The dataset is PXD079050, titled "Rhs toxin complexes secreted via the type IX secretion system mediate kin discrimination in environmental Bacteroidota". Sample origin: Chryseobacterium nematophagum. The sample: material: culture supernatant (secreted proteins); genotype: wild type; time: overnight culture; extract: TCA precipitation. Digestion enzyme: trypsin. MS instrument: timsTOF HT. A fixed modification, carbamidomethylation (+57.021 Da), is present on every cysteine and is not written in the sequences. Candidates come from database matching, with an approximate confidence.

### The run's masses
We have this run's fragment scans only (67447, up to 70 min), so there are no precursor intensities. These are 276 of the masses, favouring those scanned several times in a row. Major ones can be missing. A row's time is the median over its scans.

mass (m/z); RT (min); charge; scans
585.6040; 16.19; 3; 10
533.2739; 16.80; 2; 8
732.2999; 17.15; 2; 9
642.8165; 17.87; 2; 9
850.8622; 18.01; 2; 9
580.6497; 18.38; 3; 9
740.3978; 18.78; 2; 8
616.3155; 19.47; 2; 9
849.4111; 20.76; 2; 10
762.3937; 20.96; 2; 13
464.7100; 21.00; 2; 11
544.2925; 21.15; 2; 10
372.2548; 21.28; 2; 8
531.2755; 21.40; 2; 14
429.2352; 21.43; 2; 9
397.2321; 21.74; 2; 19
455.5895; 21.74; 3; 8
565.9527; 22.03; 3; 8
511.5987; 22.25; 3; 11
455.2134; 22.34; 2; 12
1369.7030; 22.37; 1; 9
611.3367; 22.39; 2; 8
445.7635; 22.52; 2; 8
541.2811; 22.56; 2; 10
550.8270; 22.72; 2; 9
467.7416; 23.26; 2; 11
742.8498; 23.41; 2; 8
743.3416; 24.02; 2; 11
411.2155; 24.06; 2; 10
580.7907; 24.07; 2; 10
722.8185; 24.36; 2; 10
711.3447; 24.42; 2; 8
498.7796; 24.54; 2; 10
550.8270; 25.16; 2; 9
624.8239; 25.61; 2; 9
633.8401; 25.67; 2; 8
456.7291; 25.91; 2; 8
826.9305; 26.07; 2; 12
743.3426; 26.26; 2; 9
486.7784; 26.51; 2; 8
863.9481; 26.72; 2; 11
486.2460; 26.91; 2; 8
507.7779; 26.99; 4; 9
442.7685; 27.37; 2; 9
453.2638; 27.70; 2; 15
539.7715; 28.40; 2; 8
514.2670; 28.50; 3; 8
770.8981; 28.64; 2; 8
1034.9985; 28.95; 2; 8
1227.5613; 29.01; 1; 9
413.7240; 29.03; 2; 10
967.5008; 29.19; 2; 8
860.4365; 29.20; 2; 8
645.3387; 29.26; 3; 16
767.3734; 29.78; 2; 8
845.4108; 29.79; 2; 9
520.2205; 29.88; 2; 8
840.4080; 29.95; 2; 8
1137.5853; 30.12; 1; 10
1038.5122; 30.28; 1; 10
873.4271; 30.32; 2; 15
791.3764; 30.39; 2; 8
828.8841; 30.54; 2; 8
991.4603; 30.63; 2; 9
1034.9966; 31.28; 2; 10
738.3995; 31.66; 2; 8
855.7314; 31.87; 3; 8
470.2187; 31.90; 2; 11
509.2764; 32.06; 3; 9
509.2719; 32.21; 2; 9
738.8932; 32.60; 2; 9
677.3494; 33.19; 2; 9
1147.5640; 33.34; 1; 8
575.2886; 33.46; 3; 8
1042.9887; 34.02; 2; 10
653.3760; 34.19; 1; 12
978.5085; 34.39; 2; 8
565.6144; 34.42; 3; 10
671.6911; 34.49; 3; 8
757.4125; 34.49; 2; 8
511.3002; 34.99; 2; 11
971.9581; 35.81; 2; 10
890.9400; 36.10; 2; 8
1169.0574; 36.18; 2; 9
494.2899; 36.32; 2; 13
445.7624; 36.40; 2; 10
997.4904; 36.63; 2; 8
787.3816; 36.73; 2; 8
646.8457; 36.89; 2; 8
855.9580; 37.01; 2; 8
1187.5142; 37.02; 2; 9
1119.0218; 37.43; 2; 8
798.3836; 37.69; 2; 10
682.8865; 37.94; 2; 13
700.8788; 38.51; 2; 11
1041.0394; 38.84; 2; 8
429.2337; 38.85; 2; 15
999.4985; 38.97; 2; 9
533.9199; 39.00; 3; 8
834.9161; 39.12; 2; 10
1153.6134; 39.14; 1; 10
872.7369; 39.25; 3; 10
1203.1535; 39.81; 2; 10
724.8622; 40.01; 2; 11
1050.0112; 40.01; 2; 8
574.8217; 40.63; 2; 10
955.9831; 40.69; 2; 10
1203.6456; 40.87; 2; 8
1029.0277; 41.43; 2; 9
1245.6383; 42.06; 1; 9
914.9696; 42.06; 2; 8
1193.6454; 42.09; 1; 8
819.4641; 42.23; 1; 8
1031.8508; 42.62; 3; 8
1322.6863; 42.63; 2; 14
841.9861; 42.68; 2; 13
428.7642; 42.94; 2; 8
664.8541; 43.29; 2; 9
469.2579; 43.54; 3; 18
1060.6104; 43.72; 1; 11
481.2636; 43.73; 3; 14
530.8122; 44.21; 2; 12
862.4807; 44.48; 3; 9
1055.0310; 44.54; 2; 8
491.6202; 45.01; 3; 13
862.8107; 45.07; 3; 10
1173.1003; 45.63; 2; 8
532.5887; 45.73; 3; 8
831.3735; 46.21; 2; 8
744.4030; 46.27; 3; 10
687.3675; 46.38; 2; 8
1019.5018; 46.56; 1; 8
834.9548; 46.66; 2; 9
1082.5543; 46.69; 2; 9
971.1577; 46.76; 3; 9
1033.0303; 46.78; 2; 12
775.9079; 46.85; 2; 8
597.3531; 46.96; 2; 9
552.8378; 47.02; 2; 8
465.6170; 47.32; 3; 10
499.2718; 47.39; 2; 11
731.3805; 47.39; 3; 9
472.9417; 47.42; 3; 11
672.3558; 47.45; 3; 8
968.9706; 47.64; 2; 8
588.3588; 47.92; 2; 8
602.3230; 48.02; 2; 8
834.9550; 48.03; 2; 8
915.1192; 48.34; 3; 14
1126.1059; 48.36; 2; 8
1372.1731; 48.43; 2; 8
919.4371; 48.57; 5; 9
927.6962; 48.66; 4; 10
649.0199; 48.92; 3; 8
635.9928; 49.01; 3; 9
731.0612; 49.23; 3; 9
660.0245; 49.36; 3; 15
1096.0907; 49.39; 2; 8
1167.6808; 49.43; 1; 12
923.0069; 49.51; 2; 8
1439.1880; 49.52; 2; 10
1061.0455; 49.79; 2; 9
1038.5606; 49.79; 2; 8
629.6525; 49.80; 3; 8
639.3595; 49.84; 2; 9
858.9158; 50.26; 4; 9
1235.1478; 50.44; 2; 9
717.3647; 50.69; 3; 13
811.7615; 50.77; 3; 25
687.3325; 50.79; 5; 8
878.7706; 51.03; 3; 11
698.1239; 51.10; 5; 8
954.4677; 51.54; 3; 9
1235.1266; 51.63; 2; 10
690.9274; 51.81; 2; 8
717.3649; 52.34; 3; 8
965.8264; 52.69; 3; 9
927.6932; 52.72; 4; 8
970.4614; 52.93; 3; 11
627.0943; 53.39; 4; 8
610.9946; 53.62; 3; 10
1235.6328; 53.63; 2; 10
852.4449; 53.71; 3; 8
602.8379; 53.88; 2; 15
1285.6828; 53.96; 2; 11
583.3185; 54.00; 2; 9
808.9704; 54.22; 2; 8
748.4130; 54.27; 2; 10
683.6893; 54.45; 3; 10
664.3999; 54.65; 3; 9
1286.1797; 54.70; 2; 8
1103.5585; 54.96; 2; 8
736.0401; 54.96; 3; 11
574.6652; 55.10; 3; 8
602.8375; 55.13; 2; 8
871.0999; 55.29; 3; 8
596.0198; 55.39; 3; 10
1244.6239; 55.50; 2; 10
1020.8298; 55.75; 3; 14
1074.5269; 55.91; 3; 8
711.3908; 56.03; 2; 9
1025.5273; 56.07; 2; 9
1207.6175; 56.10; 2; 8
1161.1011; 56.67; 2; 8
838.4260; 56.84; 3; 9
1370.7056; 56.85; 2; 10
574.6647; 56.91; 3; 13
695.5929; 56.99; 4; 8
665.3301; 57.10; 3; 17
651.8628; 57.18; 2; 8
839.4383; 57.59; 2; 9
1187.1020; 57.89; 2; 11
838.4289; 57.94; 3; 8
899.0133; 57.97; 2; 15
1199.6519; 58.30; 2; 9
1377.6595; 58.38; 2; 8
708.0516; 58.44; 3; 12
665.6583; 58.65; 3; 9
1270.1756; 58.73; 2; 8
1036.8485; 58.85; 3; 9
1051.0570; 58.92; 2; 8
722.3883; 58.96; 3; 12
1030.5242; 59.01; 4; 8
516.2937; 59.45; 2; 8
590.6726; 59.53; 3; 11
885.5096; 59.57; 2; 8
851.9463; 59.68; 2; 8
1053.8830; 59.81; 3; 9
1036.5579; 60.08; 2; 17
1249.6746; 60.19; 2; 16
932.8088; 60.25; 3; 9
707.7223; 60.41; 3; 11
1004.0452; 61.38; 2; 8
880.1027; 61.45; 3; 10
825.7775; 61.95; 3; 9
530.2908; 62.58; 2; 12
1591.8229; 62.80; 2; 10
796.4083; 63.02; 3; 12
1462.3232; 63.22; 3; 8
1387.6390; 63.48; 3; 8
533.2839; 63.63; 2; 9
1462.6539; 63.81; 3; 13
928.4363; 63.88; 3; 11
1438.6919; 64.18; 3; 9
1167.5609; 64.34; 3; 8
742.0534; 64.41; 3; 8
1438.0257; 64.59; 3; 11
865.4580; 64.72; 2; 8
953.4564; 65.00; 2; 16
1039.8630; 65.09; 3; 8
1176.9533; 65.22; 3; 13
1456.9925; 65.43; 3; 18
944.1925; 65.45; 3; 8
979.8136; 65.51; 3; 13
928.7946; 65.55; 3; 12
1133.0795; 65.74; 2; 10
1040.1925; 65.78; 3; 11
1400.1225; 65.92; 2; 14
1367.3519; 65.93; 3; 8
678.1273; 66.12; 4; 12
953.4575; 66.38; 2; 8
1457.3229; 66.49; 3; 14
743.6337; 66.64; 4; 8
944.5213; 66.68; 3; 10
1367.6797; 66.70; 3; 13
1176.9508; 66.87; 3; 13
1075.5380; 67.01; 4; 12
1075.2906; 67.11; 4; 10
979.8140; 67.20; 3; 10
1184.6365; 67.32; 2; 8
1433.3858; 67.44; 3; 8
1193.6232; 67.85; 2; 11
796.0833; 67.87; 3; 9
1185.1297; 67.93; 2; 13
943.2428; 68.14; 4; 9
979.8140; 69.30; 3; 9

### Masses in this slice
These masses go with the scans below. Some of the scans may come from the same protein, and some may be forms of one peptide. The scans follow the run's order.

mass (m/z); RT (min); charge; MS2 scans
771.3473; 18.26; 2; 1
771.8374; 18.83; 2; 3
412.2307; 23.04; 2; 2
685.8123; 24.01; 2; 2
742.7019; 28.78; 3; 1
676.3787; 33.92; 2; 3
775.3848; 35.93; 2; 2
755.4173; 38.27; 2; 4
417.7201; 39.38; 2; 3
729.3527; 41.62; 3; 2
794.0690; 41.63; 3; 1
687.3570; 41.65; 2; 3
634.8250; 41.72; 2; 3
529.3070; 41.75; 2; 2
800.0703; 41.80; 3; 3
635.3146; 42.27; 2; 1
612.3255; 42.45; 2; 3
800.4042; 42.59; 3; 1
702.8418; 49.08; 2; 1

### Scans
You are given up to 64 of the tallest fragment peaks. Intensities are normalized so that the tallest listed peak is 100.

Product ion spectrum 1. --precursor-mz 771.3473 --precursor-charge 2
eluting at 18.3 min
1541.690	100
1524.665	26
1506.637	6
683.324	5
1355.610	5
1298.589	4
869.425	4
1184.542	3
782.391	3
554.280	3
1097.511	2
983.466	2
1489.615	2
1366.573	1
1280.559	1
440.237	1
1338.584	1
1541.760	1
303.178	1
Interpretation: WGNSNNSVENHQR
Confidence: very strong
Next best: none found
Protein: RHS repeat protein (D1632_15390, A0A3M7L862)
Identified fragments:
1541.690  parent
683.324  y5
1355.610  y12
1298.589  y11
869.425  y7
1184.542  y10
782.391  y6
554.280  y4
1097.511  y9
983.466  y8
440.237  y3
1338.584  y12-NH3
303.178  y2

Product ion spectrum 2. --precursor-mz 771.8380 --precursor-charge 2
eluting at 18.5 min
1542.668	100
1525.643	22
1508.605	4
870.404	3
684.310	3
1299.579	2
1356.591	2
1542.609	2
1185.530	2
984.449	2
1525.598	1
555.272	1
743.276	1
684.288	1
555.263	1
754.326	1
Interpretation: WGNSNNSVENHQ[Deamidated]R
Confidence: very weak
Next best: WGNSNNSVEN[Deamidated]HQR [very weak]
Localization is not certain.
Protein: RHS repeat protein (D1632_15390, A0A3M7L862), if the peptide is right
Identified fragments under the best match:
1542.668  parent
870.404  y7
684.310  y5
1299.579  y11
1356.591  y12
1185.530  y10
984.449  y8
743.276  b7-NH3
555.263  y4

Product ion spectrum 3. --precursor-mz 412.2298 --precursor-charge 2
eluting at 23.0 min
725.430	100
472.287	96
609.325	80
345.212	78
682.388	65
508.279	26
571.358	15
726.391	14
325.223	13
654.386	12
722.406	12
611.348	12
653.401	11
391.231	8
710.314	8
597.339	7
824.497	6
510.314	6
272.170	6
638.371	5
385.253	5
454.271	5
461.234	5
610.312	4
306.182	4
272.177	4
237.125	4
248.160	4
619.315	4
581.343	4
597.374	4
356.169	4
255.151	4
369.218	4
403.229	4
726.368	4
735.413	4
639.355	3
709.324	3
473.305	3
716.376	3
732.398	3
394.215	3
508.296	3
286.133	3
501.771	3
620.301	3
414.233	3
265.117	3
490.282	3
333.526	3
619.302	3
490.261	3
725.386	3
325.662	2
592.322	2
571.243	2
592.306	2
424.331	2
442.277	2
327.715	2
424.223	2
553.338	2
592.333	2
Interpretation: TITYPTK
Confidence: very strong
Next best: none found
Protein: RHS repeat protein (D1632_15390, A0A3M7L862)
Identified fragments:
609.325  y5
345.212  y3
508.279  y4
722.406  y6
461.234  b4-H2O
248.160  y2
403.229  parent-H2O++
490.261  y4-H2O

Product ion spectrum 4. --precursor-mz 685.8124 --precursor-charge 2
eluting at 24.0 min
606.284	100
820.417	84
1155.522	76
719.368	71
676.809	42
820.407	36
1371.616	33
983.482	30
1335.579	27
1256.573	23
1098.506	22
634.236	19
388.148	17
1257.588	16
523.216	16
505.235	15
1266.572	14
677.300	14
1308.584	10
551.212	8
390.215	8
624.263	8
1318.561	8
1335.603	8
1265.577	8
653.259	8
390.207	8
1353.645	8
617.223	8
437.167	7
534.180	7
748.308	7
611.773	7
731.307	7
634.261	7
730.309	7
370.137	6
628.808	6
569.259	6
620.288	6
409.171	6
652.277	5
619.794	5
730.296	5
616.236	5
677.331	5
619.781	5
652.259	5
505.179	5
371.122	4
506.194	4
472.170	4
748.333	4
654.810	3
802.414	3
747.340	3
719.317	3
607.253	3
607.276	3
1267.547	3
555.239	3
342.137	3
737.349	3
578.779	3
Interpretation: NTGDYTITDNTR
Confidence: very strong
Next best: none found
Protein: RHS repeat protein (D1632_15390, A0A3M7L862)
Identified fragments:
606.284  y5
820.417  y7
1155.522  y10
719.368  y6
676.809  parent-H2O++
983.482  y8
1256.573  y11
1098.506  y9
634.236  b6-H2O
388.148  b4
523.216  a5
505.235  y4
677.300  parent-NH3++
551.212  b5
624.263  a6
390.207  y3
437.167  int TGDY
534.180  b5-NH3
748.308  b7-NH3
370.137  b4-H2O
569.259  y10-H2O++
620.288  y11-NH3++
619.781  y11-H2O++
652.259  b6
371.122  b4-NH3
802.414  y7-H2O
747.340  b7-H2O

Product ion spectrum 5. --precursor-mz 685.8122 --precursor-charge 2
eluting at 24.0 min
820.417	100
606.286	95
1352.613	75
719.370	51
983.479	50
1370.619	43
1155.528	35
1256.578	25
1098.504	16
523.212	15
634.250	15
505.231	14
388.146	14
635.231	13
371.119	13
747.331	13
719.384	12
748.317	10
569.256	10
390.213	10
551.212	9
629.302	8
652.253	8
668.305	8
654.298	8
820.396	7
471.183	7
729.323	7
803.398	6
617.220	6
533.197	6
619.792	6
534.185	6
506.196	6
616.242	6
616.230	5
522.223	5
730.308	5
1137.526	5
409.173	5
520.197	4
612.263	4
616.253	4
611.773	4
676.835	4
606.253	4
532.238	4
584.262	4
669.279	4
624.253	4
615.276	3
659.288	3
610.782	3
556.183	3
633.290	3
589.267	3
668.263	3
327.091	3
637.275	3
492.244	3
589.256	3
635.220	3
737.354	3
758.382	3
The same precursor as scan 4 and at about the same time. Shared peaks include scan 4's y4, y5, y6, y7, y8, y9, y10 and y11.
Interpretation: NTGDYTITDNTR
Confidence: very strong
Next best: none found
Protein: RHS repeat protein (D1632_15390, A0A3M7L862)
Identified fragments:
820.417  y7
606.286  y5
719.370  y6
983.479  y8
1370.619  parent
1155.528  y10
1256.578  y11
1098.504  y9
523.212  a5
634.250  b6-H2O
505.231  y4
388.146  b4
635.231  b6-NH3
371.119  b4-NH3
747.331  b7-H2O
748.317  b7-NH3
569.256  y10-H2O++
390.213  y3
551.212  b5
652.253  b6
803.398  y7-NH3
533.197  b5-H2O
619.792  y11-H2O++
534.185  b5-NH3
1137.526  y10-H2O
492.244  y8++
589.256  y5-NH3

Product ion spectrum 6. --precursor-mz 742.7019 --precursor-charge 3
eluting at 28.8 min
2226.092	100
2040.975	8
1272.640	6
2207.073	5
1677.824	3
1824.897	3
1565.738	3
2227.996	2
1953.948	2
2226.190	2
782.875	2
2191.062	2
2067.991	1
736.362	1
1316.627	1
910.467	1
Interpretation: GKSEFIYEPHQYSEKIDR
Confidence: strong
Next best: none found
Protein: RHS repeat protein (D1632_15390, A0A3M7L862)
Identified fragments:
2226.092  parent
2040.975  y16
1272.640  y10
1677.824  y13
1824.897  y14
1953.948  y15
782.875  y12++
1316.627  b11
910.467  y7

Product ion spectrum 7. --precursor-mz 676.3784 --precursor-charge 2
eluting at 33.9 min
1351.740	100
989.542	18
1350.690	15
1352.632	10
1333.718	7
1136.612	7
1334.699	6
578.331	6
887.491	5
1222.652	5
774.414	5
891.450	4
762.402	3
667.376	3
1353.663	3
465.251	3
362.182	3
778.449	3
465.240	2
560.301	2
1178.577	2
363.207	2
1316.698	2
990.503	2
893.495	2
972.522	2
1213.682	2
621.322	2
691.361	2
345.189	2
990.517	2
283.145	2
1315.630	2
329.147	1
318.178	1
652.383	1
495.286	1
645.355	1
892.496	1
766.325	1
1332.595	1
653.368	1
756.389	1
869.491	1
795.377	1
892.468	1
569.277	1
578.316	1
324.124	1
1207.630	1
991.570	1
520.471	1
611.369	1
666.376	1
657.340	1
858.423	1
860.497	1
Interpretation: KSFPNTVLFNGK
Confidence: very strong
Next best: none found
Protein: RHS repeat protein (D1632_15390, A0A3M7L862)
Identified fragments:
1351.740  parent
989.542  y9
1136.612  y10
578.331  y5
887.491  b8
774.414  b7
667.376  parent-H2O++
465.251  y4
778.449  y7
560.301  y10-NH3++
363.207  b3
972.522  y9-NH3
345.189  b3-H2O
318.178  y3
892.496  y8
869.491  b8-H2O
657.340  b6-H2O

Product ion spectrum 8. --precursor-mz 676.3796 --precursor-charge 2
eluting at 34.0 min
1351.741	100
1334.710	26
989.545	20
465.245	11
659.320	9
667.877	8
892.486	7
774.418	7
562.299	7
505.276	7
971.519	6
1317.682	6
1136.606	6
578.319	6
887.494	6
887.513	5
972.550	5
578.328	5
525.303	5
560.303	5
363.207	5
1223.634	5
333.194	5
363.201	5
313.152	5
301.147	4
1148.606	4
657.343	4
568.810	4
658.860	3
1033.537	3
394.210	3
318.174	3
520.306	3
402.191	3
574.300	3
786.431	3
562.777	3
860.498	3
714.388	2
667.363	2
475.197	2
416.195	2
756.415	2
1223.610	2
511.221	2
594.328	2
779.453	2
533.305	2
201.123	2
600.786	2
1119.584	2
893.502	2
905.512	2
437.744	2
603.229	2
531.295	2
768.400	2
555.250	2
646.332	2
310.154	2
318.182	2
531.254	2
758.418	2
The same precursor as scan 7 and at about the same time. Shared peaks include scan 7's b7, b8, y3, y4, y5, y8, y9 and y10.
Interpretation: KSFPNTVLFNGK
Confidence: very strong
Next best: none found
Protein: RHS repeat protein (D1632_15390, A0A3M7L862)
Identified fragments:
1351.741  parent
989.545  y9
465.245  y4
892.486  y8
774.418  b7
971.519  y9-H2O
1136.606  y10
887.494  b8
578.328  y5
525.303  int PNTVL
560.303  y10-NH3++
1223.634  y11
363.201  b3
313.152  int PNT
301.147  y3-NH3
1148.606  b10
657.343  b6-H2O
568.810  y10++
318.174  y3
574.300  b5
667.363  parent-H2O++
1119.584  y10-NH3
437.744  y8-H2O++

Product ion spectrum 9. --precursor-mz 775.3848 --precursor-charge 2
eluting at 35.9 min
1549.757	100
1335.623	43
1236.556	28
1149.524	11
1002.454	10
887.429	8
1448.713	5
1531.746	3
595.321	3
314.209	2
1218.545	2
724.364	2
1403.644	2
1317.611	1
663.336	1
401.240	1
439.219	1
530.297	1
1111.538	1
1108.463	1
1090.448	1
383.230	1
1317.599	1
Interpretation: TIVSFDYERYEK
Confidence: very strong
Next best: none found
Protein: RHS repeat protein (D1632_15390, A0A3M7L862)
Identified fragments:
1549.757  parent
1335.623  y10
1236.556  y9
1149.524  y8
1002.454  y7
887.429  y6
1448.713  y11
595.321  y4
314.209  b3
1218.545  y9-H2O
724.364  y5
1403.644  b11
1317.611  y10-H2O
663.336  b6
401.240  b4
439.219  y3
530.297  b5-H2O
1111.538  b9
383.230  b4-H2O

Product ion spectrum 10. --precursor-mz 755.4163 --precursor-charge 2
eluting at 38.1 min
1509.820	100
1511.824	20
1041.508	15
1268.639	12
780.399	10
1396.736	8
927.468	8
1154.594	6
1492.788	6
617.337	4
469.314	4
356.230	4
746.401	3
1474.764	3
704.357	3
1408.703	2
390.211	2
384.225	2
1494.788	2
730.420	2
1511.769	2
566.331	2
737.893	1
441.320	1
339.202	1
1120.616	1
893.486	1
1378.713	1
Interpretation: LKNINFYNITGGR
Confidence: very strong
Next best: none found
Protein: RHS repeat protein (D1632_15390, A0A3M7L862)
Identified fragments:
1509.820  parent
1041.508  y9
1268.639  y11
780.399  y7
1396.736  y12
927.468  y8
1154.594  y10
617.337  y6
469.314  b4
356.230  b3
746.401  parent-H2O++
390.211  y4
730.420  b6
566.331  b5-NH3
441.320  a4
339.202  b3-NH3
1120.616  b9
893.486  b7
1378.713  y12-H2O

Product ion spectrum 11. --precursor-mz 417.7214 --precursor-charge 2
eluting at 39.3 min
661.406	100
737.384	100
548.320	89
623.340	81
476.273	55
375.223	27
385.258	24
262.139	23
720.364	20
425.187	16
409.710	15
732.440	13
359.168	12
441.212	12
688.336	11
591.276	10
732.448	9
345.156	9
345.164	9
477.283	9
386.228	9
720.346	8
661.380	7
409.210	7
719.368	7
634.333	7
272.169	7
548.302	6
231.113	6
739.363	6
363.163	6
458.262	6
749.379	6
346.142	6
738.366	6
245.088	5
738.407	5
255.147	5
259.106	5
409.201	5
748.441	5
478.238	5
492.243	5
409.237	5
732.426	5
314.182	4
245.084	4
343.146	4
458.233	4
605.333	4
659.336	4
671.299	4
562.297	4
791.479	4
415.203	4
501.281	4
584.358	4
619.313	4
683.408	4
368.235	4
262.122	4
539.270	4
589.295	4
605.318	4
Interpretation: PNFTLDK
Confidence: very strong
Next best: none found
Protein: RHS repeat protein (D1632_15390, A0A3M7L862)
Identified fragments:
737.384  y6
623.340  y5
476.273  y4
375.223  y3
262.139  y2
720.364  y6-NH3
359.168  b3
688.336  b6
409.210  parent-NH3++
719.368  y6-H2O
458.262  y4-H2O
605.333  y5-H2O
671.299  b6-NH3

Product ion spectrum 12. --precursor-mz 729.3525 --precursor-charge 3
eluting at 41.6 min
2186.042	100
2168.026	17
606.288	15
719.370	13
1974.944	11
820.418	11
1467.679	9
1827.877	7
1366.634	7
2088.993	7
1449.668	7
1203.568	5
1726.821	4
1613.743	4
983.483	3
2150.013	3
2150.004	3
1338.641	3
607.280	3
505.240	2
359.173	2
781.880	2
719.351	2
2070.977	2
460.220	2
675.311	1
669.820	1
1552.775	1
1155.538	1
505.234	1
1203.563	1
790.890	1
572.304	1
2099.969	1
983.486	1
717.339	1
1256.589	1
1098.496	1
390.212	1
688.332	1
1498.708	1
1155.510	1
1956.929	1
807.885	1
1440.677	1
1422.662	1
Against scan 4, this peptide measures about 815.43 Da heavier. The peaks in common include that scan's y4, y5, y6, y7, y8, y9, y10 and y11. Shifted by that mass: that scan's b4 to 1203.563 (b11 here), b5 to 1366.634 (b12 here), b6 to 1467.679 (b13 here).
Interpretation: PNFTLDKNTGDYTITDNTR
Confidence: very strong
Next best: none found
Protein: RHS repeat protein (D1632_15390, A0A3M7L862)
Identified fragments:
2186.042  parent
606.288  y5
719.370  y6
1974.944  y17
820.418  y7
1467.679  b13
1827.877  y16
1366.634  b12
2088.993  y18
1449.668  b13-H2O
1726.821  y15
1613.743  y14
983.483  y8
1338.641  a12
359.173  b3
781.880  b14-H2O++
2070.977  y18-H2O
460.220  b4
675.311  b12-NH3++
1155.538  y10
505.234  y4
1203.563  b11
790.890  b14++
1256.589  y11
1098.496  y9
390.212  y3
688.332  b6
1498.708  y13
1956.929  y17-H2O

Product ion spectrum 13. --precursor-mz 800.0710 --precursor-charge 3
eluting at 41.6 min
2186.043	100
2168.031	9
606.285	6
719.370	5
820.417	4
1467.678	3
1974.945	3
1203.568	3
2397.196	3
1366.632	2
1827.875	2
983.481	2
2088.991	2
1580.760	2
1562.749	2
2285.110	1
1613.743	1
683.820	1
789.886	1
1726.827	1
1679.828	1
Compared with scan 12, the neutral mass is about 212.16 Da heavier. The peaks in common include scan 12's y6, y7, y8, y14, y15, y16, y17 and y18. Shifted by that mass: that scan's b13 to 1679.828 (b15 here).
Interpretation: LVPNFTLDKNTGDYTITDNTR
Confidence: very strong
Next best: none found
Protein: RHS repeat protein (D1632_15390, A0A3M7L862)
Identified fragments:
2186.043  y19
2168.031  y19-H2O
606.285  y5
719.370  y6
820.417  y7
1974.945  y17
1827.875  y16
983.481  y8
2088.991  y18
2285.110  y20
1613.743  y14
1726.827  y15
1679.828  b15

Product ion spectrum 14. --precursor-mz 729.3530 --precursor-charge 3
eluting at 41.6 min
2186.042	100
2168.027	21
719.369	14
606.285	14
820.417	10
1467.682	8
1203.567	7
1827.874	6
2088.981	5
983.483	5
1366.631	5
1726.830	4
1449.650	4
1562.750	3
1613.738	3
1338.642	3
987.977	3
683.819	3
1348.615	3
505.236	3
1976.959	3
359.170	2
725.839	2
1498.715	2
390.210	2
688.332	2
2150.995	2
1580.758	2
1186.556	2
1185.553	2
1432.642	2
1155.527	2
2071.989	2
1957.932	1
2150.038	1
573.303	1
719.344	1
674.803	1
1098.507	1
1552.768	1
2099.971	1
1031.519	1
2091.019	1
Same precursor as scan 12 and at about the same time. Shared peaks include scan 12's y8, y9, y10, y13, y14, y15, y16 and y18.
Interpretation: PNFTLDKNTGDYTITDNTR
Confidence: very strong
Next best: none found
Protein: RHS repeat protein (D1632_15390, A0A3M7L862)
Identified fragments:
2186.042  parent
719.369  y6
606.285  y5
820.417  y7
1467.682  b13
1203.567  b11
1827.874  y16
2088.981  y18
983.483  y8
1366.631  b12
1726.830  y15
1449.650  b13-H2O
1562.750  b14-H2O
1613.738  y14
1338.642  a12
987.977  y17++
683.819  b12++
1348.615  b12-H2O
505.236  y4
359.170  b3
1498.715  y13
390.210  y3
688.332  b6
1580.758  b14
1186.556  b11-H2O iso1
1185.553  b11-H2O
1155.527  y10
1957.932  y17-NH3
573.303  b5
1098.507  y9
1552.768  a14
1031.519  b9

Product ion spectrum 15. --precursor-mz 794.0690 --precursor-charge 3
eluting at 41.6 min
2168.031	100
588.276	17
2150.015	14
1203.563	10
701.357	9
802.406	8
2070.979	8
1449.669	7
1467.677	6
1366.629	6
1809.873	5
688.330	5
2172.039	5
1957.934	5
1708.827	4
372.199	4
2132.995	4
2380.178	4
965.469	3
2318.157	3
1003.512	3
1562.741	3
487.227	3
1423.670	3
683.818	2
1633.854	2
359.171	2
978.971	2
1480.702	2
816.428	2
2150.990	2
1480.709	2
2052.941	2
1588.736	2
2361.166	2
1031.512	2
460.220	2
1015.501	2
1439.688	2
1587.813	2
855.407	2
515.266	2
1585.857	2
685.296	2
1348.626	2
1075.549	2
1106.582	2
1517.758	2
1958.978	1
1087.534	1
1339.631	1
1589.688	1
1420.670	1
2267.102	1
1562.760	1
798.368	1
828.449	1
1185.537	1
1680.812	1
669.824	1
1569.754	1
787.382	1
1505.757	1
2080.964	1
Compared with scan 13, this peptide measures about 18.01 Da lighter. Moved by the same mass: that scan's y5 to 588.276, y6 to 701.357, y7 to 802.406, y8 to 965.469, y15 to 1708.827.
Interpretation: LVPNFTLDKNTGDYTITDNT[Dehydrated]R
Confidence: moderate
Next best: none found
Protein: RHS repeat protein (D1632_15390, A0A3M7L862), if the peptide is right
Identified fragments:
2168.031  y19
588.276  y5
2150.015  y19-H2O
701.357  y6
802.406  y7
2070.979  y18
1809.873  y16
688.330  int PNFTLD
1708.827  y15
372.199  y3
2380.178  parent
965.469  y8
487.227  y4
359.171  int PNF
978.971  y17++
1480.702  y13
2150.990  y19-NH3
460.220  int PNFT
2267.102  y20
798.368  y14++

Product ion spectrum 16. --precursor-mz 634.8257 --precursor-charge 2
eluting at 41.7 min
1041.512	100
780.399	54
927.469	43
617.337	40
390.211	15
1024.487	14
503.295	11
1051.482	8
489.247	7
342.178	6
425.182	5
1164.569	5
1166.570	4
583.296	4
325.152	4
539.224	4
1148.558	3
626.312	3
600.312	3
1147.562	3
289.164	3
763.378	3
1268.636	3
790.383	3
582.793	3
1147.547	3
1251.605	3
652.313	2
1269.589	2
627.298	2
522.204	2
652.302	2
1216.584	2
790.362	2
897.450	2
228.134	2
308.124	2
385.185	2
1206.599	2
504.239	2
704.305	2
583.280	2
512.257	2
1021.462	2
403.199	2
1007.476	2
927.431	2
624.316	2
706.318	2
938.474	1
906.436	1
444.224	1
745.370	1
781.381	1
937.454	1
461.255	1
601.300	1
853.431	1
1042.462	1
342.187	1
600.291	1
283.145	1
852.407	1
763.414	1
Against scan 10, the neutral mass is about 241.18 Da lighter. The peaks in common include that scan's y4, y6, y7, y8 and y9. Shifted by that mass: scan 10's b4 to 228.134 (b2 here), b6 to 489.247 (b4 here), b7 to 652.313 (b5 here).
Interpretation: NINFYNITGGR
Confidence: very strong
Next best: none found
Protein: RHS repeat protein (D1632_15390, A0A3M7L862)
Identified fragments:
1041.512  y9
780.399  y7
927.469  y8
617.337  y6
390.211  y4
1024.487  y9-NH3
503.295  y5
489.247  b4
342.178  b3
425.182  int NFY
325.152  b3-NH3
539.224  int NFYN
626.312  parent-NH3++
600.312  y6-NH3
289.164  y3
763.378  y7-NH3
1268.636  parent
652.313  b5
228.134  b2
512.257  y9-H2O++
624.316  a5

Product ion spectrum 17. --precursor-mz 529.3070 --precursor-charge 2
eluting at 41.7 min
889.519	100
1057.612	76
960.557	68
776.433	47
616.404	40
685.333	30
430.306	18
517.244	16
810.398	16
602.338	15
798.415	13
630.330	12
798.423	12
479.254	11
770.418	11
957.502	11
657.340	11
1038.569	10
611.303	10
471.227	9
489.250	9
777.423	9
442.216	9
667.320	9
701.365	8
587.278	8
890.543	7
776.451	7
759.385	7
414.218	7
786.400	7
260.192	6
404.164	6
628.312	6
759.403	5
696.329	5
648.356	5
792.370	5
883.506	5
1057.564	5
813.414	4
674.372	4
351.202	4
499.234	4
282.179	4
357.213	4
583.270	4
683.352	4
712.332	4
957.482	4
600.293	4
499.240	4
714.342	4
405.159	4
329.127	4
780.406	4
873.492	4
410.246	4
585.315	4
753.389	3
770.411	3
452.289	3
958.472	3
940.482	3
Interpretation: PALCSVGLIK
Confidence: very strong
Next best: none found
Protein: RHS repeat protein (D1632_15390, A0A3M7L862)
Identified fragments:
889.519  y8
1057.612  parent
960.557  y9
776.433  y7
616.404  y6
685.333  b7
430.306  y4
798.415  b8
770.418  a8
657.340  a7
442.216  b4
667.320  b7-H2O
414.218  a4
260.192  y2
628.312  b6
759.403  y7-NH3
282.179  b3
357.213  int SVGL
780.406  b8-H2O

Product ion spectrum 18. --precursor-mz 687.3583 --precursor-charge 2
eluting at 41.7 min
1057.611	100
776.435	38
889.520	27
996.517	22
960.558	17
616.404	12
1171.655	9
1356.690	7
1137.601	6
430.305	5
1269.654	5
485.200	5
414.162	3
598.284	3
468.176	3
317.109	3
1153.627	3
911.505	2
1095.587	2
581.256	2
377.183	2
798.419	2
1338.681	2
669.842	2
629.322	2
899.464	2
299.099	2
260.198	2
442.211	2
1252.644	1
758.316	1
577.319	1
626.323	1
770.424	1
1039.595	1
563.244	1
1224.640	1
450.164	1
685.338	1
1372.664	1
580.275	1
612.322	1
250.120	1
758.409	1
Against scan 17, this peptide measures about 316.10 Da heavier. Recurring here: that scan's y2, y4, y6, y7, y8 and y9. Moved by the same mass: that scan's b3 to 598.284 (b6 here), b4 to 758.316 (b7 here).
Interpretation: DSNPALCSVGLIK
Confidence: very strong
Next best: none found
Protein: RHS repeat protein (D1632_15390, A0A3M7L862)
Identified fragments:
1057.611  y10
776.435  y7
889.520  y8
960.558  y9
616.404  y6
1171.655  y11
430.305  y4
485.200  b5
414.162  b4
598.284  b6
468.176  b5-NH3
317.109  b3
581.256  b6-NH3
299.099  b3-H2O
260.198  y2
442.211  int PALC
758.316  b7
577.319  y11-H2O++
1039.595  y10-H2O
580.275  b6-H2O

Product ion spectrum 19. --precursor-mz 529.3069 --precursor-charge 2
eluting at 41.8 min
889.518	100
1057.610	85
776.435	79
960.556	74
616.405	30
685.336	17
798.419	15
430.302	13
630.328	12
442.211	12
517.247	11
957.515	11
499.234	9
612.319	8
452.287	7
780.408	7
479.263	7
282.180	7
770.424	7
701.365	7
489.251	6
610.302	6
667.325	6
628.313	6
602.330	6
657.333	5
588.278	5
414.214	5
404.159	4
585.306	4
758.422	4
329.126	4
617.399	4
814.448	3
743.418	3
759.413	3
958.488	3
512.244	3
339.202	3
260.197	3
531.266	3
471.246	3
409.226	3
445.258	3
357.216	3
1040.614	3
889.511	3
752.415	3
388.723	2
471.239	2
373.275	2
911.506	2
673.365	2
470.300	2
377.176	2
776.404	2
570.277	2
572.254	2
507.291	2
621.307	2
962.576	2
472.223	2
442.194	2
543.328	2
The same precursor as scan 17 and at about the same time. Shared peaks include scan 17's b7, b8, y2, y4, y6, y7, y8 and y9.
Interpretation: PALCSVGLIK
Confidence: very strong
Next best: none found
Protein: RHS repeat protein (D1632_15390, A0A3M7L862)
Identified fragments:
889.518  y8
1057.610  parent
776.435  y7
960.556  y9
616.405  y6
685.336  b7
798.419  b8
430.302  y4
442.211  b4
780.408  b8-H2O
282.180  b3
770.424  a8
610.302  b6-H2O
667.325  b7-H2O
628.313  b6
404.159  int CSVG
758.422  y7-H2O
759.413  y7-NH3
260.197  y2
445.258  y8++
357.216  int SVGL
388.723  y7++
373.275  y3
911.506  b9

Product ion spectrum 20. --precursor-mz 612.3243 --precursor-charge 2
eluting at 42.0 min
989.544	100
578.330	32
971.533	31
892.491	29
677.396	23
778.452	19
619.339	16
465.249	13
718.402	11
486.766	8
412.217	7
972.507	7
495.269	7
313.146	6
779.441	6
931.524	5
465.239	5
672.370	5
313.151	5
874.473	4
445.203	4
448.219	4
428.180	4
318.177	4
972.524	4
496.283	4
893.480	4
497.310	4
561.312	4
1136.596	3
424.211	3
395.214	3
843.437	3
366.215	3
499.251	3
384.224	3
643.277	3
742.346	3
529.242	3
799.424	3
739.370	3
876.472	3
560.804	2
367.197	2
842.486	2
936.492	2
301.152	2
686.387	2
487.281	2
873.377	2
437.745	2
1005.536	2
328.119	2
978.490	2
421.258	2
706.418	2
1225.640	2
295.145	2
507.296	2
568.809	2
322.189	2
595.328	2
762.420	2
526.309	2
Compared with scan 7, the neutral mass is about 128.11 Da lighter. The peaks in common include that scan's y3, y4, y5, y7, y8, y9 and y10.
Interpretation: SFPNTVLFNGK
Confidence: very strong
Next best: none found
Protein: RHS repeat protein (D1632_15390, A0A3M7L862)
Identified fragments:
989.544  y9
578.330  y5
971.533  y9-H2O
892.491  y8
677.396  y6
778.452  y7
465.249  y4
486.766  y9-NH3++
412.217  int PNTV
972.507  y9-NH3
495.269  y9++
672.370  int PNTVLF
313.151  int PNT
874.473  y8-H2O
448.219  y4-NH3
318.177  y3
561.312  y5-NH3
1136.596  y10
529.242  b5-H2O
301.152  y3-NH3
437.745  y8-H2O++
568.809  y10++

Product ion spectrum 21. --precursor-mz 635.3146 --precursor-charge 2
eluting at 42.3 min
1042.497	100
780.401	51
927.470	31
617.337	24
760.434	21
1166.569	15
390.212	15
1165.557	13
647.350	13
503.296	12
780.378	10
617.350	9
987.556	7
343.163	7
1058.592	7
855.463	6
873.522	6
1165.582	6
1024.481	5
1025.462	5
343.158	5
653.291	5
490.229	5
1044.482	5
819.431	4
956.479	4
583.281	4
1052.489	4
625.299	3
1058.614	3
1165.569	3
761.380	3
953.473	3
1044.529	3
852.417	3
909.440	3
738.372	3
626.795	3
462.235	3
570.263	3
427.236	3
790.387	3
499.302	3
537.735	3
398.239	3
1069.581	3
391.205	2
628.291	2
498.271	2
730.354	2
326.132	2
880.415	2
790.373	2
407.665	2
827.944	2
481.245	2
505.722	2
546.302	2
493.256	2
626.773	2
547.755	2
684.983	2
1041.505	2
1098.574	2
Against scan 16, this peptide measures about 0.98 Da heavier. Shared peaks include that scan's y4, y5, y6, y7 and y8. Shifted by that mass: that scan's b3 to 343.163, b4 to 490.229, b5 to 653.291, y9 to 1042.497.
Interpretation: NIN[Deamidated]FYNITGGR
Confidence: strong
Next best: none found
Protein: RHS repeat protein (D1632_15390, A0A3M7L862)
Identified fragments:
1042.497  y9
780.401  y7
927.470  y8
617.337  y6
390.212  y4
503.296  y5
343.163  b3
1024.481  y9-H2O
1025.462  y9-NH3
653.291  b5
490.229  b4
625.299  a5
909.440  y8-H2O
626.795  parent-NH3++
462.235  a4
326.132  b3-NH3
880.415  b7

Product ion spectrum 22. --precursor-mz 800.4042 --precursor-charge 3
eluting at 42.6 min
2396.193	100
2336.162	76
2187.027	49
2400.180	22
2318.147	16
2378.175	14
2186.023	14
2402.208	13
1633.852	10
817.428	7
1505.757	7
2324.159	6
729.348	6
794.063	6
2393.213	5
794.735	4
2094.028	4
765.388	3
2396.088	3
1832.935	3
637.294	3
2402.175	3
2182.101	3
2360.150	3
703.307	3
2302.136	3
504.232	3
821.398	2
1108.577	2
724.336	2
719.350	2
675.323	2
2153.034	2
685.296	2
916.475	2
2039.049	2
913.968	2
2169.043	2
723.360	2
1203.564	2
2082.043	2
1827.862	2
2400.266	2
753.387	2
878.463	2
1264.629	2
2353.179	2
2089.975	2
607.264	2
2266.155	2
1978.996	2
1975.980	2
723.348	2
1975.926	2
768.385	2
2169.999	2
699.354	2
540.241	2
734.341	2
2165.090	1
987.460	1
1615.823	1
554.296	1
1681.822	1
Interpretation: LVPNFTLDKNTGDYTITDN[Deamidated]TR
Confidence: very weak
Next best: LVPNFTLDKNTGDYTITDNTR[Deamidated] [very weak]
Localization is not certain.
Protein: RHS repeat protein (D1632_15390, A0A3M7L862), if the peptide is right
Identified fragments under the best match:
2187.027  y19
794.735  parent-NH3+++
821.398  y7
2169.043  y19-H2O
2089.975  y18
607.264  y5
1975.926  y17
2169.999  y19-NH3
699.354  b13-H2O++
554.296  b5-NH3

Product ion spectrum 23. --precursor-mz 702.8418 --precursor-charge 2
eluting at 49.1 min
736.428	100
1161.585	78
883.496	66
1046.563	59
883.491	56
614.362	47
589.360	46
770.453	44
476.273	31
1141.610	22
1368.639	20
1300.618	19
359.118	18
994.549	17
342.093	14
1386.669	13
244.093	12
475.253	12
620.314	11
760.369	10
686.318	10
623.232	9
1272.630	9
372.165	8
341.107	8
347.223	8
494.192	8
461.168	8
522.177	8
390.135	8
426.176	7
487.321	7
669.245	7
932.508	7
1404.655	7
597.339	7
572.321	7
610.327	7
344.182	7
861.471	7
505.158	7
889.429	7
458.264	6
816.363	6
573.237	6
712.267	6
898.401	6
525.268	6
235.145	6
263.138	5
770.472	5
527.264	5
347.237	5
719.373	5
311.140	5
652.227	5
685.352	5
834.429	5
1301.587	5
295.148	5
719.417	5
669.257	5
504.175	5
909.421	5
Interpretation: NQ[Deamidated]DYFFLETVK
Confidence: strong
Next best: N[Deamidated]QDYFFLETVK [very weak]
Localization is not certain.
Protein: RHS repeat protein (D1632_15390, A0A3M7L862)
Identified fragments under the best match:
736.428  y6
1161.585  y9
1046.563  y8
883.491  y7
589.360  y5
476.273  y4
359.118  b3
342.093  b3-NH3
244.093  b2
1272.630  y10-H2O
341.107  b3-H2O
347.223  y3
494.192  a4
522.177  b4
572.321  y5-NH3
344.182  int LET
505.158  b4-NH3
458.264  y4-H2O
573.237  int DYFF
311.140  int YF
652.227  b5-NH3
669.257  b5
504.175  b4-H2O

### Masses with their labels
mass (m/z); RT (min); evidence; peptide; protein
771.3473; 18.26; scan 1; WGNSNNSVENHQR; RHS repeat protein (A0A3M7L862)
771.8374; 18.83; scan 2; WGNSNNSVENHQ[Deamidated]R (only a guess); RHS repeat protein (A0A3M7L862), if the peptide is right
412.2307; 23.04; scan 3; TITYPTK; RHS repeat protein (A0A3M7L862)
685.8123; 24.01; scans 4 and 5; NTGDYTITDNTR; RHS repeat protein (A0A3M7L862)
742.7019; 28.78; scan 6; GKSEFIYEPHQYSEKIDR; RHS repeat protein (A0A3M7L862)
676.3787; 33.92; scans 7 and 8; KSFPNTVLFNGK; RHS repeat protein (A0A3M7L862)
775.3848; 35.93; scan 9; TIVSFDYERYEK; RHS repeat protein (A0A3M7L862)
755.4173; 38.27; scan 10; LKNINFYNITGGR; RHS repeat protein (A0A3M7L862)
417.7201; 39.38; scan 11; PNFTLDK; RHS repeat protein (A0A3M7L862)
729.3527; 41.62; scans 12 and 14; PNFTLDKNTGDYTITDNTR; RHS repeat protein (A0A3M7L862)
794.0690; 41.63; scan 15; LVPNFTLDKNTGDYTITDNT[Dehydrated]R (uncertain); RHS repeat protein (A0A3M7L862), if the peptide is right
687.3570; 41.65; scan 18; DSNPALCSVGLIK; RHS repeat protein (A0A3M7L862)
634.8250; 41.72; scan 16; NINFYNITGGR; RHS repeat protein (A0A3M7L862)
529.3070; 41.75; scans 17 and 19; PALCSVGLIK; RHS repeat protein (A0A3M7L862)
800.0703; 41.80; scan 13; LVPNFTLDKNTGDYTITDNTR; RHS repeat protein (A0A3M7L862)
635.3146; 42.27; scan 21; NIN[Deamidated]FYNITGGR; RHS repeat protein (A0A3M7L862)
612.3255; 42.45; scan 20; SFPNTVLFNGK; RHS repeat protein (A0A3M7L862)
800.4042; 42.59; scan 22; LVPNFTLDKNTGDYTITDN[Deamidated]TR (only a guess); RHS repeat protein (A0A3M7L862), if the peptide is right
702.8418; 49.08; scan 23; NQ[Deamidated]DYFFLETVK (site uncertain); RHS repeat protein (A0A3M7L862)

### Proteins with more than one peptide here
- Scans 1, 3, 4, 5, 6, 7, 8, 9, 10, 11, 12, 13, 14, 16, 17, 18, 19, 20, 21 and 23: 15 peptides of RHS repeat protein (D1632_15390, A0A3M7L862). These scans cover residues 347-359, 366-389, 400-412, 424-434 and 481-539 of its 1014 residues. Scans 2, 15 and 22 may belong here too.